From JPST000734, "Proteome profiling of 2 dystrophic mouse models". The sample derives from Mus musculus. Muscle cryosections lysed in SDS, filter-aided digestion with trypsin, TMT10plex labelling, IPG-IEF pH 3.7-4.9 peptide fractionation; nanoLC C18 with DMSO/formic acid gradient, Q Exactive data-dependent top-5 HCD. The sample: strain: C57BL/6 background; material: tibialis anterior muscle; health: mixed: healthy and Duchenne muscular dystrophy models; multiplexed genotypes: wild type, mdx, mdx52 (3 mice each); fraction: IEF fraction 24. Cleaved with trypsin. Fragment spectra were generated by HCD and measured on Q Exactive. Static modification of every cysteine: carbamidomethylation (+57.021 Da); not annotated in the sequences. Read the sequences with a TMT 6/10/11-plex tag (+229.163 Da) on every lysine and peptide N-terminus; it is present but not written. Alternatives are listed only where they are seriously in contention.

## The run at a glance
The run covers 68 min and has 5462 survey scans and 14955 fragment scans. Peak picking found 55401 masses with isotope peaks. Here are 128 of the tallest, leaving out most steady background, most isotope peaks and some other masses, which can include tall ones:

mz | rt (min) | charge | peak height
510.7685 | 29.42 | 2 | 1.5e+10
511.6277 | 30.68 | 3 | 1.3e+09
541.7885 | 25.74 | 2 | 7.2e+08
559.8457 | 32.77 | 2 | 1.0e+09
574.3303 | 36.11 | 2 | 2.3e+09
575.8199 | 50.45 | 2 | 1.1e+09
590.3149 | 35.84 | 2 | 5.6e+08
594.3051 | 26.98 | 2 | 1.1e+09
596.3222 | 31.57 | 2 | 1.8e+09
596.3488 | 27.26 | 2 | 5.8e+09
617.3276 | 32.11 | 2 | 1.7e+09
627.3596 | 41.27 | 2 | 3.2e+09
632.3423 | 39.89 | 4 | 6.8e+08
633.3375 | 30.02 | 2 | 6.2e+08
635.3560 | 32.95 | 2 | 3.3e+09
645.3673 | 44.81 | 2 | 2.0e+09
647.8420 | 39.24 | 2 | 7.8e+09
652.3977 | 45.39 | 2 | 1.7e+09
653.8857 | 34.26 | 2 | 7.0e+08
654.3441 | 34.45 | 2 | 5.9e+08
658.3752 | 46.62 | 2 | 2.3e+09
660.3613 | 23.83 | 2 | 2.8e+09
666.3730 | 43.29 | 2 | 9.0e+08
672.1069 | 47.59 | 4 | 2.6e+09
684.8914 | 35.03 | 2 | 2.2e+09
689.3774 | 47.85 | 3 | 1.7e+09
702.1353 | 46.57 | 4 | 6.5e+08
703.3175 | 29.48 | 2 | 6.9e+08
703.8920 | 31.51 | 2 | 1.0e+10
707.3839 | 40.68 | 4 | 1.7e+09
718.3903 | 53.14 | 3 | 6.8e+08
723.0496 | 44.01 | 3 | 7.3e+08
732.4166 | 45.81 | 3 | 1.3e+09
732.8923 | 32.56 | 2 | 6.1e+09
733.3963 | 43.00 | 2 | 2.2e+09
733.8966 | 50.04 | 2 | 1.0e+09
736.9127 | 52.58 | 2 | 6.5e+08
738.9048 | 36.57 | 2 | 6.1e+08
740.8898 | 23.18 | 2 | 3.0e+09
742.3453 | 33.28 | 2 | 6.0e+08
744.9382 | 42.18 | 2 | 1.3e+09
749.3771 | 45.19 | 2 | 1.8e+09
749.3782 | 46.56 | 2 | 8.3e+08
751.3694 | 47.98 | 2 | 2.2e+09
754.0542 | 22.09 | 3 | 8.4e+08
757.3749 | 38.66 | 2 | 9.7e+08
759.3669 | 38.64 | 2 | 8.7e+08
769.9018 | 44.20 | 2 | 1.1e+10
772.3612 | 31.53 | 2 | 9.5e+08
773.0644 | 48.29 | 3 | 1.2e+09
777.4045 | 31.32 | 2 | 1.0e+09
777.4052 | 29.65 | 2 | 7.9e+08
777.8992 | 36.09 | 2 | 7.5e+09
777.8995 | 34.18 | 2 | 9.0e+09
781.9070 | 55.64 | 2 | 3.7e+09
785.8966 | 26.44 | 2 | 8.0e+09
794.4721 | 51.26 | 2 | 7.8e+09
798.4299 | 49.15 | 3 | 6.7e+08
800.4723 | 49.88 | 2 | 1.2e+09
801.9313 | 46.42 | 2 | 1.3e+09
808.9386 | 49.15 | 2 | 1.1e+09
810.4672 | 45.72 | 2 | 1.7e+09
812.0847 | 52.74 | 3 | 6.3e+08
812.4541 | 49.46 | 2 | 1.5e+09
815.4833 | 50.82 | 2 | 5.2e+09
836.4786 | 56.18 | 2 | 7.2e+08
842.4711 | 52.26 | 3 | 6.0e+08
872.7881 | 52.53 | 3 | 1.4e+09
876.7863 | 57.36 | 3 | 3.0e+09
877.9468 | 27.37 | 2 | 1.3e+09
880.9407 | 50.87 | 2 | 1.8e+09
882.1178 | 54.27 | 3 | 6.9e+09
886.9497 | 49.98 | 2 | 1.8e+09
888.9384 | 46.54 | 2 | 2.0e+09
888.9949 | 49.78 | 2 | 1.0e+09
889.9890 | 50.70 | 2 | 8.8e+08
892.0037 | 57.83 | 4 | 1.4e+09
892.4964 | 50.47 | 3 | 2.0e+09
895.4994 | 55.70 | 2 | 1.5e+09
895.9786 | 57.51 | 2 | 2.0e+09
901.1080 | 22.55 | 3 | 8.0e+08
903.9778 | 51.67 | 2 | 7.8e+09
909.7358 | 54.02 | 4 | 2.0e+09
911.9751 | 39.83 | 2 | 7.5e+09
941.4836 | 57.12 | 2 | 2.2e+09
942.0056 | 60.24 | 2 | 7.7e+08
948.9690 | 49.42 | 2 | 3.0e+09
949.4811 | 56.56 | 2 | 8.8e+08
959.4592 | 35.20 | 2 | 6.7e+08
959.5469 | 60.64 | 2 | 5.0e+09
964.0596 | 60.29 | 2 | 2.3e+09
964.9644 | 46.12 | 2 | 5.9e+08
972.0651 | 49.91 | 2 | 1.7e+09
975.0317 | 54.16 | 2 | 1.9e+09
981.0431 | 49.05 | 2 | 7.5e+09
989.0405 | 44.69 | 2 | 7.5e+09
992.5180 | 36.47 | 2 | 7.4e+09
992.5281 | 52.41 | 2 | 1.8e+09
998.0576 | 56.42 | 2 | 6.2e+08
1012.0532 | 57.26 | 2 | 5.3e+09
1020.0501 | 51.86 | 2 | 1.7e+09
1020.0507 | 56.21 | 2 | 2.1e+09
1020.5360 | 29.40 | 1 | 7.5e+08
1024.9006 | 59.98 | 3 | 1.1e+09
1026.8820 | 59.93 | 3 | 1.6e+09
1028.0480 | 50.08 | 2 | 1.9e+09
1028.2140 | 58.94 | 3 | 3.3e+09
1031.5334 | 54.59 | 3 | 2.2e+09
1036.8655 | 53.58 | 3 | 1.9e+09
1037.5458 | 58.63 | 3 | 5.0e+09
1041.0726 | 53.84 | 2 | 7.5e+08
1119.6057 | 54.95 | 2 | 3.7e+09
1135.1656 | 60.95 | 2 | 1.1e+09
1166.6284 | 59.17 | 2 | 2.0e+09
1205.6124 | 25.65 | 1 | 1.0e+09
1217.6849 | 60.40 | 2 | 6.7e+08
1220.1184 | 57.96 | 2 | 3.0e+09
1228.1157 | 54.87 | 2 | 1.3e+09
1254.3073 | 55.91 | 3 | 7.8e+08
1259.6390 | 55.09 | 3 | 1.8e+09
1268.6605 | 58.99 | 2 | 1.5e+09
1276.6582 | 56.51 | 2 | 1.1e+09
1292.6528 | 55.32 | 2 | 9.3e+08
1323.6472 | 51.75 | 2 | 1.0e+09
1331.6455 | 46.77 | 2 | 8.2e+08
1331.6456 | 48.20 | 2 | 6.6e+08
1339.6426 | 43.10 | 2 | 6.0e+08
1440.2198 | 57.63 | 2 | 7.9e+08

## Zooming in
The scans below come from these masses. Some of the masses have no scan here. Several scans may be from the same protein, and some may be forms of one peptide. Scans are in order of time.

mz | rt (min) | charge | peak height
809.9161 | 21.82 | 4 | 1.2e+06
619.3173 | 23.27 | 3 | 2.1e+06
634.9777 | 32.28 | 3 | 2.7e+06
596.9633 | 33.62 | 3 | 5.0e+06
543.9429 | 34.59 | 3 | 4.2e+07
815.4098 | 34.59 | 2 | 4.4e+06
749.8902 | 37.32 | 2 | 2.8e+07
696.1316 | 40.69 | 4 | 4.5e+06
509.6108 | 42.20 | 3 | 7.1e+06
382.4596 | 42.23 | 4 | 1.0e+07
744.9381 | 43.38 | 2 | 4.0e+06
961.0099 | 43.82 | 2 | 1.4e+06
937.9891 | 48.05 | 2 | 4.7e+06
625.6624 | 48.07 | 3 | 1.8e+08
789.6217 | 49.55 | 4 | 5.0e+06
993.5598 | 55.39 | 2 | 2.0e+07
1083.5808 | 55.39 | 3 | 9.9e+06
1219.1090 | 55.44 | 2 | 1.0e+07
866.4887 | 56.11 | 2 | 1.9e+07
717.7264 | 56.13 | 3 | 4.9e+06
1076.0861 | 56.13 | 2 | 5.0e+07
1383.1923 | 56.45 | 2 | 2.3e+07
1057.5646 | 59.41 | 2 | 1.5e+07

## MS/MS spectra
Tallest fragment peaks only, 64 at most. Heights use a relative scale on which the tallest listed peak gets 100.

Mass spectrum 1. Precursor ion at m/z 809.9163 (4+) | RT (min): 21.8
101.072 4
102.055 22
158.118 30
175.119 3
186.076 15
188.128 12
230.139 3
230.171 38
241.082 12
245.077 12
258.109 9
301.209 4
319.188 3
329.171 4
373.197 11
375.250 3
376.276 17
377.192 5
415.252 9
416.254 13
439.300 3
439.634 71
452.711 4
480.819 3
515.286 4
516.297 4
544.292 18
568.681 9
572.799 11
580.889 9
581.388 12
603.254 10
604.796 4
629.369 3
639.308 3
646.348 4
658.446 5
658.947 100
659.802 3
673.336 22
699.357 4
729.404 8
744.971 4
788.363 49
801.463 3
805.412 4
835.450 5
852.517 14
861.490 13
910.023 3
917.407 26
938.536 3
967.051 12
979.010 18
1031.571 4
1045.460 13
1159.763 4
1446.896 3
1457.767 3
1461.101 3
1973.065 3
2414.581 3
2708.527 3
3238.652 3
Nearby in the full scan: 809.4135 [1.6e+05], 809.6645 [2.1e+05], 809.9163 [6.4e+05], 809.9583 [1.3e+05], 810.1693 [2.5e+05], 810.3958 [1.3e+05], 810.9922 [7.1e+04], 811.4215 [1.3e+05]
Rank 1: ANEEDEQEEGGDGASGDPKKEK with an M+1 precursor 0.99
Marked peaks:
- immonium Q, 101.072
- immonium E, 102.055
- cleaved tag, 230.171
- internal ED, 245.077
- internal EQ, 258.109
- b1, 301.209
- y1, 376.276
- b2, 415.252
- y5³⁺, 439.634
- a3, 516.297
- b3, 544.292
- y10³⁺, 568.681
- y5²⁺, 658.947
- b4, 673.336
- y7²⁺, 744.971
- b5, 788.363
- precursor-NH3⁴⁺, 805.412
- y10²⁺, 852.517
- y11²⁺, 910.023
- b6, 917.407
- y12²⁺, 938.536
- y13²⁺, 967.051
- y14²⁺, 1031.571
- b7, 1045.460

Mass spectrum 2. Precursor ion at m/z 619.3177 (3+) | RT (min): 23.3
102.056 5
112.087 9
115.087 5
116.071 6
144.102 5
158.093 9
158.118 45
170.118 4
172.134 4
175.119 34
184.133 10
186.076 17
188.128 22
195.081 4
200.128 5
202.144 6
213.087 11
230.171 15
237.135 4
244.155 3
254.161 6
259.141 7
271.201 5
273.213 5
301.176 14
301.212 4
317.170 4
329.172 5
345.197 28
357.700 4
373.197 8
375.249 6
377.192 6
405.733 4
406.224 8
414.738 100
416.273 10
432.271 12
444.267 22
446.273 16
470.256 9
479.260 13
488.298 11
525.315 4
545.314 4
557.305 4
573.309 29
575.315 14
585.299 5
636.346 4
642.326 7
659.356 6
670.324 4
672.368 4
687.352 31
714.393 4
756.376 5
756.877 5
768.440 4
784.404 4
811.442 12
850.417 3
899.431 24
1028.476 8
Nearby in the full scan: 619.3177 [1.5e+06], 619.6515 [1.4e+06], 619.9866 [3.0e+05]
Rank 1: DVENPDEPREGITR 0.99
Marked peaks:
- immonium E, 102.056
- immonium R-NH3, 112.087
- y1-NH3, 158.093
- y1, 175.119
- internal PD, 213.087
- cleaved tag, 230.171
- internal PR, 254.161
- y2-NH3, 259.141
- b1, 345.197
- y6-NH3²⁺, 357.700
- y7-H2O²⁺, 405.733
- y7-NH3²⁺, 406.224
- y7²⁺, 414.738
- a2, 416.273
- b2, 444.267
- y4, 446.273
- y8-H2O²⁺, 470.256
- y8²⁺, 479.260
- a3, 545.314
- y5-H2O, 557.305
- b3, 573.309
- y5, 575.315
- y10²⁺, 585.299
- y11²⁺, 642.326
- a4, 659.356
- b4-NH3, 670.324
- b4, 687.352
- y6-NH3, 714.393
- y13²⁺, 756.376
- y13²⁺ M+1, 756.877
- b5, 784.404
- y7-NH3, 811.442
- b6, 899.431
- b7, 1028.476

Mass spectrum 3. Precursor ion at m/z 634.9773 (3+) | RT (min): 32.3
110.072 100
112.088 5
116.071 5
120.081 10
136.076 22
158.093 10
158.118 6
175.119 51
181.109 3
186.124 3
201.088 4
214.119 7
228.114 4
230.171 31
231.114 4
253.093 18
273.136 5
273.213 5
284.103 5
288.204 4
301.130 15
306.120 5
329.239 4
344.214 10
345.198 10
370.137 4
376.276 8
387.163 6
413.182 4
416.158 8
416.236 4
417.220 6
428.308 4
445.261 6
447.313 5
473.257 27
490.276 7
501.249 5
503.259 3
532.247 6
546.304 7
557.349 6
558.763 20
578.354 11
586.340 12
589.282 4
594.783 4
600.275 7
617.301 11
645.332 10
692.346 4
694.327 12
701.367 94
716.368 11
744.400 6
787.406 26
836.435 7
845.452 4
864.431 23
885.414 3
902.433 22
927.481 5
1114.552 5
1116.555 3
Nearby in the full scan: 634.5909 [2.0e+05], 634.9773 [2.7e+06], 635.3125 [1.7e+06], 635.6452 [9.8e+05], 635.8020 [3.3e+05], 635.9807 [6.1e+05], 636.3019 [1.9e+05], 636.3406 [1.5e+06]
Rank 1: NELDYHDAVNVNDR 0.99
Marked peaks:
- immonium H, 110.072
- immonium R-NH3, 112.088
- immonium Y, 136.076
- y1-NH3, 158.093
- y1, 175.119
- internal VN-CO, 186.124
- internal VN, 214.119
- cleaved tag, 230.171
- internal HD, 253.093
- internal YH-CO, 273.136
- internal YH, 301.130
- b1, 344.214
- y3-NH3, 387.163
- internal DYH, 416.158
- a2, 445.261
- b2, 473.257
- b6²⁺, 501.249
- y4, 503.259
- b7²⁺, 558.763
- b3, 586.340
- y5-NH3, 600.275
- y5, 617.301
- b4, 701.367
- y6, 716.368
- y7, 787.406
- a5, 836.435
- b5, 864.431
- y8-NH3, 885.414
- y8, 902.433

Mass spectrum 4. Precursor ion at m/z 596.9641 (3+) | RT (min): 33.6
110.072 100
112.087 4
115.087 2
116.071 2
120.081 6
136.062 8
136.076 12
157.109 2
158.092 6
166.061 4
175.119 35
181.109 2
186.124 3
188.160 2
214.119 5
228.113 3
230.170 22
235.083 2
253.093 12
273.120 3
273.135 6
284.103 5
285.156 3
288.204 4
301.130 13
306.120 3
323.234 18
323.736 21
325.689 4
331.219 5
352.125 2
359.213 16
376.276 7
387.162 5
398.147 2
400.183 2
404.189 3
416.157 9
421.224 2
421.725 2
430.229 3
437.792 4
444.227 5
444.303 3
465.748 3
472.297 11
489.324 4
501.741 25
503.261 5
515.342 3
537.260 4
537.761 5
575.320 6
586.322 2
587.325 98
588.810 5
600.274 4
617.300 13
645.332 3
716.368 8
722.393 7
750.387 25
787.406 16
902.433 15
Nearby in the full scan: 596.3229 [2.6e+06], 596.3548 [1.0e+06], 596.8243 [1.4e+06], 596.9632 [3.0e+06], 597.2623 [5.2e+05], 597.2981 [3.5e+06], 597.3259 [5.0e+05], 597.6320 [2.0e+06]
Relative to scan 3, this peptide measures about 114.04 Da lighter. The peaks in common include scan 3's y1, y4, y5, y6, y7 and y8. Moved by the same mass, divided by the ion's charge: that scan's b2 to 359.213 (b1 here), b3 to 472.297 (b2 here), b4 to 587.325 (b3 here), b5 to 750.387 (b4 here), b6²⁺ to 444.227 (b5²⁺ here).
Rank 1: ELDYHDAVNVNDR 0.99
Marked peaks:
- immonium H, 110.072
- immonium R-NH3, 112.087
- immonium Y, 136.076
- y1-H2O, 157.109
- y1-NH3, 158.092
- y1, 175.119
- internal VN-CO, 186.124
- internal VN, 214.119
- cleaved tag, 230.170
- internal HD, 253.093
- y2-NH3, 273.120
- internal YH-CO, 273.135
- internal AVN, 285.156
- internal YH, 301.130
- a1, 331.219
- b1, 359.213
- y3-NH3, 387.162
- internal DAVN, 400.183
- y3, 404.189
- internal DYH, 416.157
- b5²⁺, 444.227
- a2, 444.303
- b2, 472.297
- b6²⁺, 501.741
- y4, 503.261
- b7²⁺, 537.260
- b7²⁺ M+1, 537.761
- b3, 587.325
- y5-NH3, 600.274
- y5, 617.300
- y6, 716.368
- a4, 722.393
- b4, 750.387
- y7, 787.406
- y8, 902.433

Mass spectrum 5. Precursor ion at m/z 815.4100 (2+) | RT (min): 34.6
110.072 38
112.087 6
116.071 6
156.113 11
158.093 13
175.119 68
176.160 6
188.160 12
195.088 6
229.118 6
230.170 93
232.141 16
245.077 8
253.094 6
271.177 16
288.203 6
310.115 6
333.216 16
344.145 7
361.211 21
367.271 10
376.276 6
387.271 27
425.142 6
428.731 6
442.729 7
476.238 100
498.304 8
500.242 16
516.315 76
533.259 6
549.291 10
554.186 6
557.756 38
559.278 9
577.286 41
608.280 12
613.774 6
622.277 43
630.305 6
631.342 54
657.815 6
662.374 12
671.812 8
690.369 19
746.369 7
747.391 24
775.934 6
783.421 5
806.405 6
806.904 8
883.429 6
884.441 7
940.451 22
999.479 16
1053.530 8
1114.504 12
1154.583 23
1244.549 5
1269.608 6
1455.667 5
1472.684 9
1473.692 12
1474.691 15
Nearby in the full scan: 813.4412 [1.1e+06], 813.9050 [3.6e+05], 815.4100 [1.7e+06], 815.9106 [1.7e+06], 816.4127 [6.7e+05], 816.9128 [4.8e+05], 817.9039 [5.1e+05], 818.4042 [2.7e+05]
Rank 1: MDTIGHDDEVIR 0.99
Marked peaks:
- immonium H, 110.072
- immonium R-NH3, 112.087
- y1-NH3, 158.093
- y1, 175.119
- internal GH, 195.088
- internal EV, 229.118
- cleaved tag, 230.170
- internal DE, 245.077
- internal HD, 253.094
- y2-NH3, 271.177
- y2, 288.203
- internal GHD, 310.115
- a1, 333.216
- internal DEV, 344.145
- b1, 361.211
- y3, 387.271
- internal GHDD, 425.142
- b6²⁺, 442.729
- b2, 476.238
- y4-H2O, 498.304
- b7²⁺, 500.242
- y4, 516.315
- a3, 549.291
- b8²⁺, 557.756
- b3-H2O, 559.278
- b3, 577.286
- b9²⁺, 622.277
- y5, 631.342
- a4, 662.374
- b10²⁺, 671.812
- b4, 690.369
- y6, 746.369
- b5, 747.391
- precursor-H2O²⁺, 806.405
- precursor-NH3²⁺, 806.904
- y7, 883.429
- y8, 940.451
- b7, 999.479
- y9, 1053.530
- b8, 1114.504
- y10, 1154.583
- y11, 1269.608

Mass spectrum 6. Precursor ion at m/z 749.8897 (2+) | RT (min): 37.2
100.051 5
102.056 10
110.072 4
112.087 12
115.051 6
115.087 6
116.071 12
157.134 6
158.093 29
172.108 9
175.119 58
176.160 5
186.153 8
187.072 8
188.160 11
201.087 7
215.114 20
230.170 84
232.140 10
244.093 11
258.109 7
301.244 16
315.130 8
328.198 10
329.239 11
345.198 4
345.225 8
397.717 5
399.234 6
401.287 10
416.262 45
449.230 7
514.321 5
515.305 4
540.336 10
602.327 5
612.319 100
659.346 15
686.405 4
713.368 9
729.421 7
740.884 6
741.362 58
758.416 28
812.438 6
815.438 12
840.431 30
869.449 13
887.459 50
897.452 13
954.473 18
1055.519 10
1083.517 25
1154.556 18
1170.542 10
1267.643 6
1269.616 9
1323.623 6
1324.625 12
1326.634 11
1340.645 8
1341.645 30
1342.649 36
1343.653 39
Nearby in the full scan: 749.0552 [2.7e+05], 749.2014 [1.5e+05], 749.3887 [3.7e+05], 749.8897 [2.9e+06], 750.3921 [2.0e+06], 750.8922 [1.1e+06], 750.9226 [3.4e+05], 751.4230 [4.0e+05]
Rank 1: VN(-nh3)ADEVGGEALGR 0.60
Marked peaks:
- immonium E, 102.056
- immonium R-NH3, 112.087
- internal GG, 115.051
- y1-NH3, 158.093
- y1, 175.119
- internal AD, 187.072
- internal EA, 201.087
- y2-NH3, 215.114
- cleaved tag, 230.170
- y2, 232.140
- internal GGE, 244.093
- internal GEA, 258.109
- a1, 301.244
- internal GGEA, 315.130
- y3-NH3, 328.198
- b1, 329.239
- y3, 345.225
- y4-NH3, 399.234
- y4, 416.262
- y6, 602.327
- b4, 612.319
- y7, 659.346
- a5, 713.368
- precursor-H2O²⁺, 740.884
- b5, 741.362
- y8, 758.416
- a6, 812.438
- b6, 840.431
- y9-H2O, 869.449
- y9, 887.459
- b7, 897.452
- b8, 954.473
- y11-H2O, 1055.519
- b9, 1083.517
- b10, 1154.556
- y12, 1170.542
- b11, 1267.643

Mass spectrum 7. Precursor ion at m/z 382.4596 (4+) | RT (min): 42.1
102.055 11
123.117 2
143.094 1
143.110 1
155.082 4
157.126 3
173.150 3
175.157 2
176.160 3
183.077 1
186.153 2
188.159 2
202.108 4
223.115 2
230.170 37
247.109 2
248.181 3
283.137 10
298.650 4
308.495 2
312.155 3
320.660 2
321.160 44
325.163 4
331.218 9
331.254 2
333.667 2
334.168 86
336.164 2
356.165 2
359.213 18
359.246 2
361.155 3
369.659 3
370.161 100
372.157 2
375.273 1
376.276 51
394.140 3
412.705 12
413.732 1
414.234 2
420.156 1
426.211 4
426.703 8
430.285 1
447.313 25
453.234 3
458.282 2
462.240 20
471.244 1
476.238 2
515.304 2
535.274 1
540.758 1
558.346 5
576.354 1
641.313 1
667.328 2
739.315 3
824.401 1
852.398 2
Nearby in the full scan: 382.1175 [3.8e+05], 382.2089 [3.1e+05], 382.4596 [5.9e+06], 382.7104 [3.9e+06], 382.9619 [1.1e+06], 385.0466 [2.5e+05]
Rank 1: EVGADLVEAK, carrying a calcium ion in place of two protons (+37.947 Da) at an undetermined site 0.90
Marked peaks:
- immonium E, 102.055
- cleaved tag, 230.170
- a1, 331.218
- b1, 359.213
- y1-NH3, 359.246
- y1, 376.276
- a2, 430.285
- y2, 447.313
- b2, 458.282
- y6-H2O²⁺, 462.240
- y6²⁺, 471.244
- b3, 515.304
- y8²⁺, 535.274
- y3-H2O, 558.346
- y3, 576.354
- b5, 739.315
- a6, 824.401
- b6, 852.398

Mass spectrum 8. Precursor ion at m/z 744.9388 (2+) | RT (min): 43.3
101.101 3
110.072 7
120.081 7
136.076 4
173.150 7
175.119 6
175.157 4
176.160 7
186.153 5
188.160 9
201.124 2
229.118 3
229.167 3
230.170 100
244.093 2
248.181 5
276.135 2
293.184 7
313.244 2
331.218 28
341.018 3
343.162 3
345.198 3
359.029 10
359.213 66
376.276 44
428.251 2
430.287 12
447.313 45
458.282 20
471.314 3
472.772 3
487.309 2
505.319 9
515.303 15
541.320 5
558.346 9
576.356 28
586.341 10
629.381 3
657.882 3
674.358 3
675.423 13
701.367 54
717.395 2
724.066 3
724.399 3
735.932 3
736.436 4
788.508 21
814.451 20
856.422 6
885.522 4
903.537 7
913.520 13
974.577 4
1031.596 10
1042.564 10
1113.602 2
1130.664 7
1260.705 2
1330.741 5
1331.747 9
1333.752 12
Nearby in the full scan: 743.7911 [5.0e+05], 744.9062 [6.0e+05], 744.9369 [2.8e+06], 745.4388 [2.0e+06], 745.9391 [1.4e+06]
Compared with scan 7, the neutral mass is about 37.95 Da lighter. Recurring here: scan 7's b1, b2, b3, y1, y2 and y3. Shifted by that mass: scan 7's b5 to 701.367, b6 to 814.451.
Rank 1: EVGADLVEAK 0.99
Marked peaks:
- internal DL-CO, 201.124
- internal DL, 229.118
- cleaved tag, 230.170
- internal GAD, 244.093
- a1, 331.218
- internal VGAD, 343.162
- b1, 359.213
- y1, 376.276
- a2, 430.287
- y2, 447.313
- b2, 458.282
- a3, 487.309
- b3, 515.303
- y3-H2O, 558.346
- y3, 576.356
- b4, 586.341
- y4, 675.423
- b5, 701.367
- precursor-H2O²⁺, 735.932
- precursor-H2O²⁺ M+1, 736.436
- y5, 788.508
- b6, 814.451
- y6-H2O, 885.522
- y6, 903.537
- b7, 913.520
- y7, 974.577
- y8, 1031.596
- b8, 1042.564
- b9, 1113.602
- y9, 1130.664

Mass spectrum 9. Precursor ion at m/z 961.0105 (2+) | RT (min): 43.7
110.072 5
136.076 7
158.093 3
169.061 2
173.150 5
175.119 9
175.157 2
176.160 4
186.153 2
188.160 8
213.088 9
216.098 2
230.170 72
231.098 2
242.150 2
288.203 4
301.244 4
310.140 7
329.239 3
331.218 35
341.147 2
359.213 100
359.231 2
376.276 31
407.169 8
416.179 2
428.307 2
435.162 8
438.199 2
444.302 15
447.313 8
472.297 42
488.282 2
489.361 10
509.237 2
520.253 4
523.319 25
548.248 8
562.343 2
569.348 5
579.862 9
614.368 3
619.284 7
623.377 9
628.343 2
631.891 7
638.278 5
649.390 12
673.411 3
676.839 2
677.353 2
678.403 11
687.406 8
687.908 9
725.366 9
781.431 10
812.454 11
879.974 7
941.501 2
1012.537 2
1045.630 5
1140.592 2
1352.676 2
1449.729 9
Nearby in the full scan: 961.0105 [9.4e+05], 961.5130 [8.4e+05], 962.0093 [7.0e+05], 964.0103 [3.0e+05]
Rank 1: ELPPDQAQ(deam)YCIK 0.99
Marked peaks:
- immonium Y, 136.076
- internal PD, 213.088
- cleaved tag, 230.170
- internal PPD, 310.140
- a1, 331.218
- internal PDQ, 341.147
- b1, 359.213
- y1, 376.276
- internal PPDQ, 438.199
- a2, 444.302
- b2, 472.297
- y2, 489.361
- internal PPDQA, 509.237
- b3, 569.348
- internal PPDQAQ(deam), 638.278
- y3, 649.390
- y9²⁺, 676.839
- y10²⁺, 725.366
- b5, 781.431
- y4, 812.454
- y5, 941.501
- y6, 1012.537
- y7, 1140.592
- y9, 1352.676
- y10, 1449.729

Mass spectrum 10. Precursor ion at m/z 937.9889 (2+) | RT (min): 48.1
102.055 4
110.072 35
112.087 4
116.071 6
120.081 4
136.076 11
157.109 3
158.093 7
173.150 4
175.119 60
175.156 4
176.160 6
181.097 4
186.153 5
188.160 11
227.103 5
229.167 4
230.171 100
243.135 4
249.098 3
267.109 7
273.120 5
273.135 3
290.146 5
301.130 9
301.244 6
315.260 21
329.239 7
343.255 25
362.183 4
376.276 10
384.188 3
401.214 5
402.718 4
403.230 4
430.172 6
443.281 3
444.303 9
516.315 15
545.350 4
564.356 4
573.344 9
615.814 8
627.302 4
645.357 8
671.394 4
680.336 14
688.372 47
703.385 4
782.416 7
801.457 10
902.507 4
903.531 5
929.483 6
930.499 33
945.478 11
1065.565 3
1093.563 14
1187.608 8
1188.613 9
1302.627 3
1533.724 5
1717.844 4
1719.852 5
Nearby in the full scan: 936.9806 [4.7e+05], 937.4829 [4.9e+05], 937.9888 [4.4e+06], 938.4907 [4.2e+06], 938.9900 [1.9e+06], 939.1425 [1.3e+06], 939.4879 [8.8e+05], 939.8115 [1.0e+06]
Rank 1: LTEDLEYHELLDR 0.99
Marked peaks:
- immonium E, 102.055
- immonium H, 110.072
- immonium R-NH3, 112.087
- immonium Y, 136.076
- y1-H2O, 157.109
- y1-NH3, 158.093
- y1, 175.119
- cleaved tag, 230.171
- internal LE, 243.135
- internal HE-H2O, 249.098
- internal HE, 267.109
- y2-NH3, 273.120
- internal YH-CO, 273.135
- y2, 290.146
- internal YH, 301.130
- a1, 315.260
- b1, 343.255
- y3, 403.230
- internal EYH, 430.172
- b2, 444.303
- y4, 516.315
- a3, 545.350
- b3, 573.344
- b8²⁺, 615.814
- y5, 645.357
- b9²⁺, 680.336
- b4, 688.372
- y6, 782.416
- b5, 801.457
- a6, 902.507
- precursor-NH3²⁺, 929.483
- b6, 930.499
- y7, 945.478
- a7, 1065.565
- b7, 1093.563
- y9, 1187.608
- y9 M+1, 1188.613
- y10, 1302.627

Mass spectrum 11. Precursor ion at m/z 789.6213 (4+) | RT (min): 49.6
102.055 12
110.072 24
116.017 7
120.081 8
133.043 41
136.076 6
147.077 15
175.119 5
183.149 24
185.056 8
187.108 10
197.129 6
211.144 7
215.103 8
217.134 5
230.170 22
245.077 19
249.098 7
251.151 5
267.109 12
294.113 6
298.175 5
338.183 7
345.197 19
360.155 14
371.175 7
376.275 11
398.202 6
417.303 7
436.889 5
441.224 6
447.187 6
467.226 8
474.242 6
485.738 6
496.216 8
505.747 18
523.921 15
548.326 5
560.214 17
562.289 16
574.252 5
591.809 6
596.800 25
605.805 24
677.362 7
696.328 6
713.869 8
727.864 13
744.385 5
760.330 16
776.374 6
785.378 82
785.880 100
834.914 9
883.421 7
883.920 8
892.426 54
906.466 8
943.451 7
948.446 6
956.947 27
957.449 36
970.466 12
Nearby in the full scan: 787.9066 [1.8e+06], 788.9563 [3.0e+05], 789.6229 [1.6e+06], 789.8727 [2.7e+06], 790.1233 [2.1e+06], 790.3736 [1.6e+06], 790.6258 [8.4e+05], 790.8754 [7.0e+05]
Rank 1: DEGGRHEISPFDVDEICPISLHEM(ox)Q 0.99
Marked peaks:
- immonium E, 102.055
- immonium H, 110.072
- immonium F, 120.081
- immonium C(cam), 133.043
- y1, 147.077
- internal PI-CO, 183.149
- internal DV-CO, 187.108
- internal PI, 211.144
- internal DV, 215.103
- cleaved tag, 230.170
- internal DE, 245.077
- internal HE-H2O, 249.098
- internal LH, 251.151
- internal HE, 267.109
- y2, 294.113
- internal ISP, 298.175
- internal SLH, 338.183
- b1, 345.197
- internal PFD, 360.155
- internal ICP, 371.175
- b6²⁺, 441.224
- internal SPFD, 447.187
- internal HEIS, 467.226
- b2, 474.242
- y8²⁺, 485.738
- y4-CH4SO, 496.216
- b7²⁺, 505.747
- b12³⁺, 523.921
- y4, 560.214
- b8²⁺, 562.289
- internal PFDVD, 574.252
- b9-H2O²⁺, 596.800
- b9²⁺, 605.805
- internal PISLHE, 677.362
- y6-CH4SO, 696.328
- b11²⁺, 727.864
- b5, 744.385
- y6, 760.330
- b12-H2O²⁺, 776.374
- b12²⁺, 785.378
- b12²⁺ M+1, 785.880
- b13²⁺, 834.914
- b14-H2O²⁺, 883.421
- b14-NH3²⁺, 883.920
- b14²⁺, 892.426
- y8-CH4SO, 906.466
- b15²⁺, 956.947
- b15²⁺ M+1, 957.449
- y8, 970.466

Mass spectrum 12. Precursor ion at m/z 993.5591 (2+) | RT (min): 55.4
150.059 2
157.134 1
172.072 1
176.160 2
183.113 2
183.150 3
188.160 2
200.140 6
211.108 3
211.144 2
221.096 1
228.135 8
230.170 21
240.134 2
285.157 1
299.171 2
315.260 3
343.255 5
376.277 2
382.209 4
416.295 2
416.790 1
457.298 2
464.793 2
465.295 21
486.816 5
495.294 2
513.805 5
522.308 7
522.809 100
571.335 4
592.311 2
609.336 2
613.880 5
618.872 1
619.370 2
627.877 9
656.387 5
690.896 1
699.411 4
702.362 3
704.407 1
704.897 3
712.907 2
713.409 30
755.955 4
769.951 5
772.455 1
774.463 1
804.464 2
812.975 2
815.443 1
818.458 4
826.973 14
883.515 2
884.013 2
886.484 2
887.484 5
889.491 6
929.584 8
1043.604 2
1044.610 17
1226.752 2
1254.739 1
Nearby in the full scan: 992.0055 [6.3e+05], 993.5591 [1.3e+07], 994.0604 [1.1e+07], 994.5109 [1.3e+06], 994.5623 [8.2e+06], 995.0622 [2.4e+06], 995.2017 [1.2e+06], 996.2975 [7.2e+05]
Rank 1: LNKDDPIGNINLAM 0.99
Marked peaks:
- y1, 150.059
- y2, 221.096
- cleaved tag, 230.170
- internal IGN, 285.157
- internal NLA, 299.171
- a1, 315.260
- b1, 343.255
- internal PIGN, 382.209
- b2, 457.298
- internal PIGNI, 495.294
- internal PIGNIN, 609.336
- b7-H2O²⁺, 618.872
- b7-NH3²⁺, 619.370
- b7²⁺, 627.877
- b8²⁺, 656.387
- internal NKDD, 702.362
- b9-H2O²⁺, 704.407
- b9-NH3²⁺, 704.897
- b9²⁺, 713.409
- b10²⁺, 769.951
- b11-NH3²⁺, 818.458
- b11²⁺, 826.973
- b12²⁺, 883.515
- b12²⁺ M+1, 884.013
- b4, 929.584
- b5, 1044.610
- a7, 1226.752
- b7, 1254.739

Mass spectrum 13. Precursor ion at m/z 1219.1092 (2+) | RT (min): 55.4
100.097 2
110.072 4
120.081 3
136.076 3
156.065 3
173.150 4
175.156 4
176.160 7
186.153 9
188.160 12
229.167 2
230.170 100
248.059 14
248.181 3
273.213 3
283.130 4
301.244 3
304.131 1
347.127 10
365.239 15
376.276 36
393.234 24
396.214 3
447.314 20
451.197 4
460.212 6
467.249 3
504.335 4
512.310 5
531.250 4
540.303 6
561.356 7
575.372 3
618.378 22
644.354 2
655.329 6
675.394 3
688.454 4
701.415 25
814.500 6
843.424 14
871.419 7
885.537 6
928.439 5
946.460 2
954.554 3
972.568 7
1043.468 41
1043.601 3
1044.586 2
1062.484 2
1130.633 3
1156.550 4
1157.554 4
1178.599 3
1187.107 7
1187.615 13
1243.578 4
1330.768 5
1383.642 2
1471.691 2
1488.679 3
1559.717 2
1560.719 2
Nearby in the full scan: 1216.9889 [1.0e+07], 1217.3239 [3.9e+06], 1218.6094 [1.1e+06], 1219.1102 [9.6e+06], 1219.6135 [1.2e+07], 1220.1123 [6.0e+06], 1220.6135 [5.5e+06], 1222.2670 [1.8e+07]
Rank 1: YFDS(-h2o)FGDLSSASAIM(ox)GNAK 0.60; else YFDSFGD(-h2o)LSSASAIM(ox)GNAK 0.25
The fragments leave the site open.
Marked peaks for the first candidate:
- immonium F, 120.081
- immonium Y, 136.076
- cleaved tag, 230.170
- a1, 365.239
- y1, 376.276
- b1, 393.234
- y2, 447.314
- a2, 512.310
- b2, 540.303
- y3, 561.356
- y4, 618.378
- b3, 655.329
- y5-CH4SO, 701.415
- y6-CH4SO, 814.500
- a5, 843.424
- b5, 871.419
- y7-CH4SO, 885.537
- b6, 928.439
- y8-CH4SO, 972.568
- b7, 1043.468
- y9-CH4SO, 1043.601
- y10-CH4SO, 1130.633
- b8, 1156.550
- b8 M+1, 1157.554
- precursor-CH4SO²⁺, 1187.107
- precursor-CH4SO²⁺ M+1, 1187.615
- b9, 1243.578
- b11-H2O, 1383.642
- b12, 1488.679
- b13, 1559.717
- b13 M+1, 1560.719

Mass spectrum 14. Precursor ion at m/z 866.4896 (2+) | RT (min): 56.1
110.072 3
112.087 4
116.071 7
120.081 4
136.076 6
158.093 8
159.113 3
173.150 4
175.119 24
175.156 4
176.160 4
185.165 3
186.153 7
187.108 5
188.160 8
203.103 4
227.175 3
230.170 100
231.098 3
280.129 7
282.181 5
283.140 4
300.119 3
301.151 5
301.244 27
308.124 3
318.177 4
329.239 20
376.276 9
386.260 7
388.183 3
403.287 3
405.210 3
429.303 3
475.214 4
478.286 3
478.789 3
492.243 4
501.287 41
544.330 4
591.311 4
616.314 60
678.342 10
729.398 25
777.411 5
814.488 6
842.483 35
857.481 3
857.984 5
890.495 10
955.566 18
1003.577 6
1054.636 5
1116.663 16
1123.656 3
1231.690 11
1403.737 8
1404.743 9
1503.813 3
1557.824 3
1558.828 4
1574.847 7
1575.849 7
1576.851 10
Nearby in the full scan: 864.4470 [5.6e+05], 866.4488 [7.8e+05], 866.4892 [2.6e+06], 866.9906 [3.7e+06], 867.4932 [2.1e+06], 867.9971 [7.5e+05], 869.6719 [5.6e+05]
Rank 1: VGDDLILVSVSSE(me)R 0.90
Marked peaks:
- immonium R-NH3, 112.087
- y1-NH3, 158.093
- internal VS-CO, 159.113
- y1, 175.119
- internal VS, 187.108
- internal SE(me)-CO, 203.103
- internal LI, 227.175
- cleaved tag, 230.170
- internal SE(me), 231.098
- y2-NH3, 301.151
- a1, 301.244
- y2, 318.177
- b1, 329.239
- b2, 386.260
- y3-NH3, 388.183
- y3, 405.210
- y4-NH3, 475.214
- y4, 492.243
- b3, 501.287
- y5, 591.311
- b4, 616.314
- y6, 678.342
- b5, 729.398
- y7, 777.411
- a6, 814.488
- b6, 842.483
- precursor-H2O²⁺, 857.481
- precursor-H2O²⁺ M+1, 857.984
- y8, 890.495
- b7, 955.566
- y9, 1003.577
- b8, 1054.636
- y10, 1116.663
- b9-H2O, 1123.656
- y11, 1231.690
- y13, 1403.737
- y13 M+1, 1404.743

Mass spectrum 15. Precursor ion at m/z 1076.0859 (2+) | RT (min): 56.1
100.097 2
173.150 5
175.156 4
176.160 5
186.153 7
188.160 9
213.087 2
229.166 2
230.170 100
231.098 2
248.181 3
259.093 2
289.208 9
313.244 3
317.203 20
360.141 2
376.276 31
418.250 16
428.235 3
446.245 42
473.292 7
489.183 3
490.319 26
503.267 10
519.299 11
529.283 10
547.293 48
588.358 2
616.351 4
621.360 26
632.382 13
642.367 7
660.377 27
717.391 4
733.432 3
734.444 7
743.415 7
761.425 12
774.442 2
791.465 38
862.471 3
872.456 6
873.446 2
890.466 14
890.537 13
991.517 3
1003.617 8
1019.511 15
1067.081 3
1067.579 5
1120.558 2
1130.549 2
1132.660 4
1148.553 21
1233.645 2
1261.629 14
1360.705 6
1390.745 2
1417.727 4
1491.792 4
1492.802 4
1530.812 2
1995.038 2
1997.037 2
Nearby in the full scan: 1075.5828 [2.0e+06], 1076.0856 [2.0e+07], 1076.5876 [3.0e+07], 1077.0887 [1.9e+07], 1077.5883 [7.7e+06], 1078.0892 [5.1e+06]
Rank 1: SETITEEELVGLMNK 0.99
Marked peaks:
- internal ET-H2O, 213.087
- cleaved tag, 230.170
- internal ET, 231.098
- internal EE, 259.093
- a1, 289.208
- b1, 317.203
- internal TEE, 360.141
- y1, 376.276
- a2, 418.250
- b2-H2O, 428.235
- b2, 446.245
- y2-NH3, 473.292
- internal TEEE, 489.183
- y2, 490.319
- a3, 519.299
- b3-H2O, 529.283
- b3, 547.293
- y3, 621.360
- a4, 632.382
- b4-H2O, 642.367
- b4, 660.377
- a5, 733.432
- y4, 734.444
- b5-H2O, 743.415
- b5, 761.425
- y5-NH3, 774.442
- y5, 791.465
- a6, 862.471
- b6-H2O, 872.456
- b6, 890.466
- y6, 890.537
- a7, 991.517
- y7, 1003.617
- b7, 1019.511
- precursor-H2O²⁺, 1067.081
- precursor-NH3²⁺, 1067.579
- a8, 1120.558
- b8-H2O, 1130.549
- y8, 1132.660
- b8, 1148.553
- a9, 1233.645
- b9, 1261.629
- b10, 1360.705
- y10, 1390.745
- b11, 1417.727
- y11, 1491.792
- y11 M+1, 1492.802
- b12, 1530.812

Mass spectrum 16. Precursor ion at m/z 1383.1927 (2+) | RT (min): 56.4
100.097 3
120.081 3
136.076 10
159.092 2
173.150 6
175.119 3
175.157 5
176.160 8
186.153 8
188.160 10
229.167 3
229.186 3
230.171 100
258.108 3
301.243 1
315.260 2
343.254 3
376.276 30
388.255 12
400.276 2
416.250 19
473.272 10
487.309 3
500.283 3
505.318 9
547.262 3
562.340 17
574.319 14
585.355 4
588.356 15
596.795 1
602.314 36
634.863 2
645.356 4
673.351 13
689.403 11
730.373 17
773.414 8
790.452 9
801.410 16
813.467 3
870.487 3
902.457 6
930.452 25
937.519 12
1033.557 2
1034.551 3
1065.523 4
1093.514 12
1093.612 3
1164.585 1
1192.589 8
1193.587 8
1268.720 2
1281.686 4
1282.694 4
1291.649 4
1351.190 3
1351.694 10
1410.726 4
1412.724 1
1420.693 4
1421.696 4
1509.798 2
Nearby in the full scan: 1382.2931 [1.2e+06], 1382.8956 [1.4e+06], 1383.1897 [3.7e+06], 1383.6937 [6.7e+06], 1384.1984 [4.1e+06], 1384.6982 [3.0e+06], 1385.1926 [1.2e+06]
Rank 1: WGEAGAEYVVESTGVFTTM(ox)EK 0.99
Marked peaks:
- immonium F, 120.081
- immonium Y, 136.076
- immonium W, 159.092
- cleaved tag, 230.171
- internal GEA, 258.108
- y1, 376.276
- a1, 388.255
- b1, 416.250
- b2, 473.272
- y2-H2O, 487.309
- y2, 505.318
- a3, 574.319
- y3-CH4SO, 588.356
- b3, 602.314
- a4, 645.356
- b4, 673.351
- y4-CH4SO, 689.403
- b5, 730.373
- a6, 773.414
- y5-CH4SO, 790.452
- b6, 801.410
- a7, 902.457
- b7, 930.452
- y6-CH4SO, 937.519
- a8, 1065.523
- b8, 1093.514
- y8-CH4SO, 1093.612
- a9, 1164.585
- b9, 1192.589
- b9 M+1, 1193.587
- y10-CH4SO, 1281.686
- y10-CH4SO M+1, 1282.694
- b10, 1291.649
- precursor-CH4SO²⁺, 1351.190
- y11-CH4SO, 1410.726
- b11, 1420.693
- b11 M+1, 1421.696
- y12-CH4SO, 1509.798

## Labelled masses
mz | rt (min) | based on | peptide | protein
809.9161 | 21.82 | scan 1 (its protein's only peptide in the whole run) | ANEEDEQEEGGDGASGDPKKEK with an M+1 precursor | Pdap1 (rests on one peptide)
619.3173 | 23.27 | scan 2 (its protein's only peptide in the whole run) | DVENPDEPREGITR | Rab3gap2 (rests on one peptide)
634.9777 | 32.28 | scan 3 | NELDYHDAVNVNDR | Actn2
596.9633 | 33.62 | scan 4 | ELDYHDAVNVNDR | Actn2
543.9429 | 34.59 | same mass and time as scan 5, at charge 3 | MDTIGHDDEVIR | Usp9x
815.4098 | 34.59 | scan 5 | MDTIGHDDEVIR | Usp9x
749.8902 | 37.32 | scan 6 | VN(-nh3)ADEVGGEALGR (uncertain) | a variant or close relative of Hbb-b1, if the peptide is right
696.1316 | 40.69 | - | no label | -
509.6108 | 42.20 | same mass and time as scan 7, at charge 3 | EVGADLVEAK with a calcium ion in place of two protons (+37.947 Da) (unlocalised) | Ampd1
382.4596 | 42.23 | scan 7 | EVGADLVEAK and a calcium ion in place of two protons (+37.947 Da), position not fixed by the fragments | Ampd1
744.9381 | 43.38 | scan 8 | EVGADLVEAK | Ampd1
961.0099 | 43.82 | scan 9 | ELPPDQAQ(deam)YCIK | Actn2
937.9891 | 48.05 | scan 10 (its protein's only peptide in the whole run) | LTEDLEYHELLDR | Osbp (rests on one peptide)
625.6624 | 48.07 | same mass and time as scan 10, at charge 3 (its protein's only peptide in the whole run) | LTEDLEYHELLDR | Osbp (rests on one peptide)
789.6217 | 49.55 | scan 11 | DEGGRHEISPFDVDEICPISLHEM(ox)Q | Ampd1
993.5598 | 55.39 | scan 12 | LNKDDPIGNINLAM | Actn2
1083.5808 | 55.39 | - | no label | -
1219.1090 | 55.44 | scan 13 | YFDS(-h2o)FGDLSSASAIM(ox)GNAK (site uncertain) | Hbb-b1 (or a close relative)
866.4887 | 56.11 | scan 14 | VGDDLILVSVSSE(me)R | Ryr1 (or a close relative)
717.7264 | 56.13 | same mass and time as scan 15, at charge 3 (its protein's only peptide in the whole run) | SETITEEELVGLMNK | Cbr1 (rests on one peptide)
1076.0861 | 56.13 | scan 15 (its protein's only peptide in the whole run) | SETITEEELVGLMNK | Cbr1 (rests on one peptide)
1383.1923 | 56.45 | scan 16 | WGEAGAEYVVESTGVFTTM(ox)EK | Gapdh
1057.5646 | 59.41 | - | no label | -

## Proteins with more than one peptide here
- Scans 3, 4, 9 and 12: 4 peptides of Alpha-actinin-2 (Actn2, Q9JI91). These scans cover residues 203-216, 469-482 and 853-864 of its 894 residues.
- Scans 7, 8 and 11: 2 peptides of AMP deaminase 1 (Ampd1, Q3V1D3). These scans cover residues 31-55 and 407-416 of its 745 residues.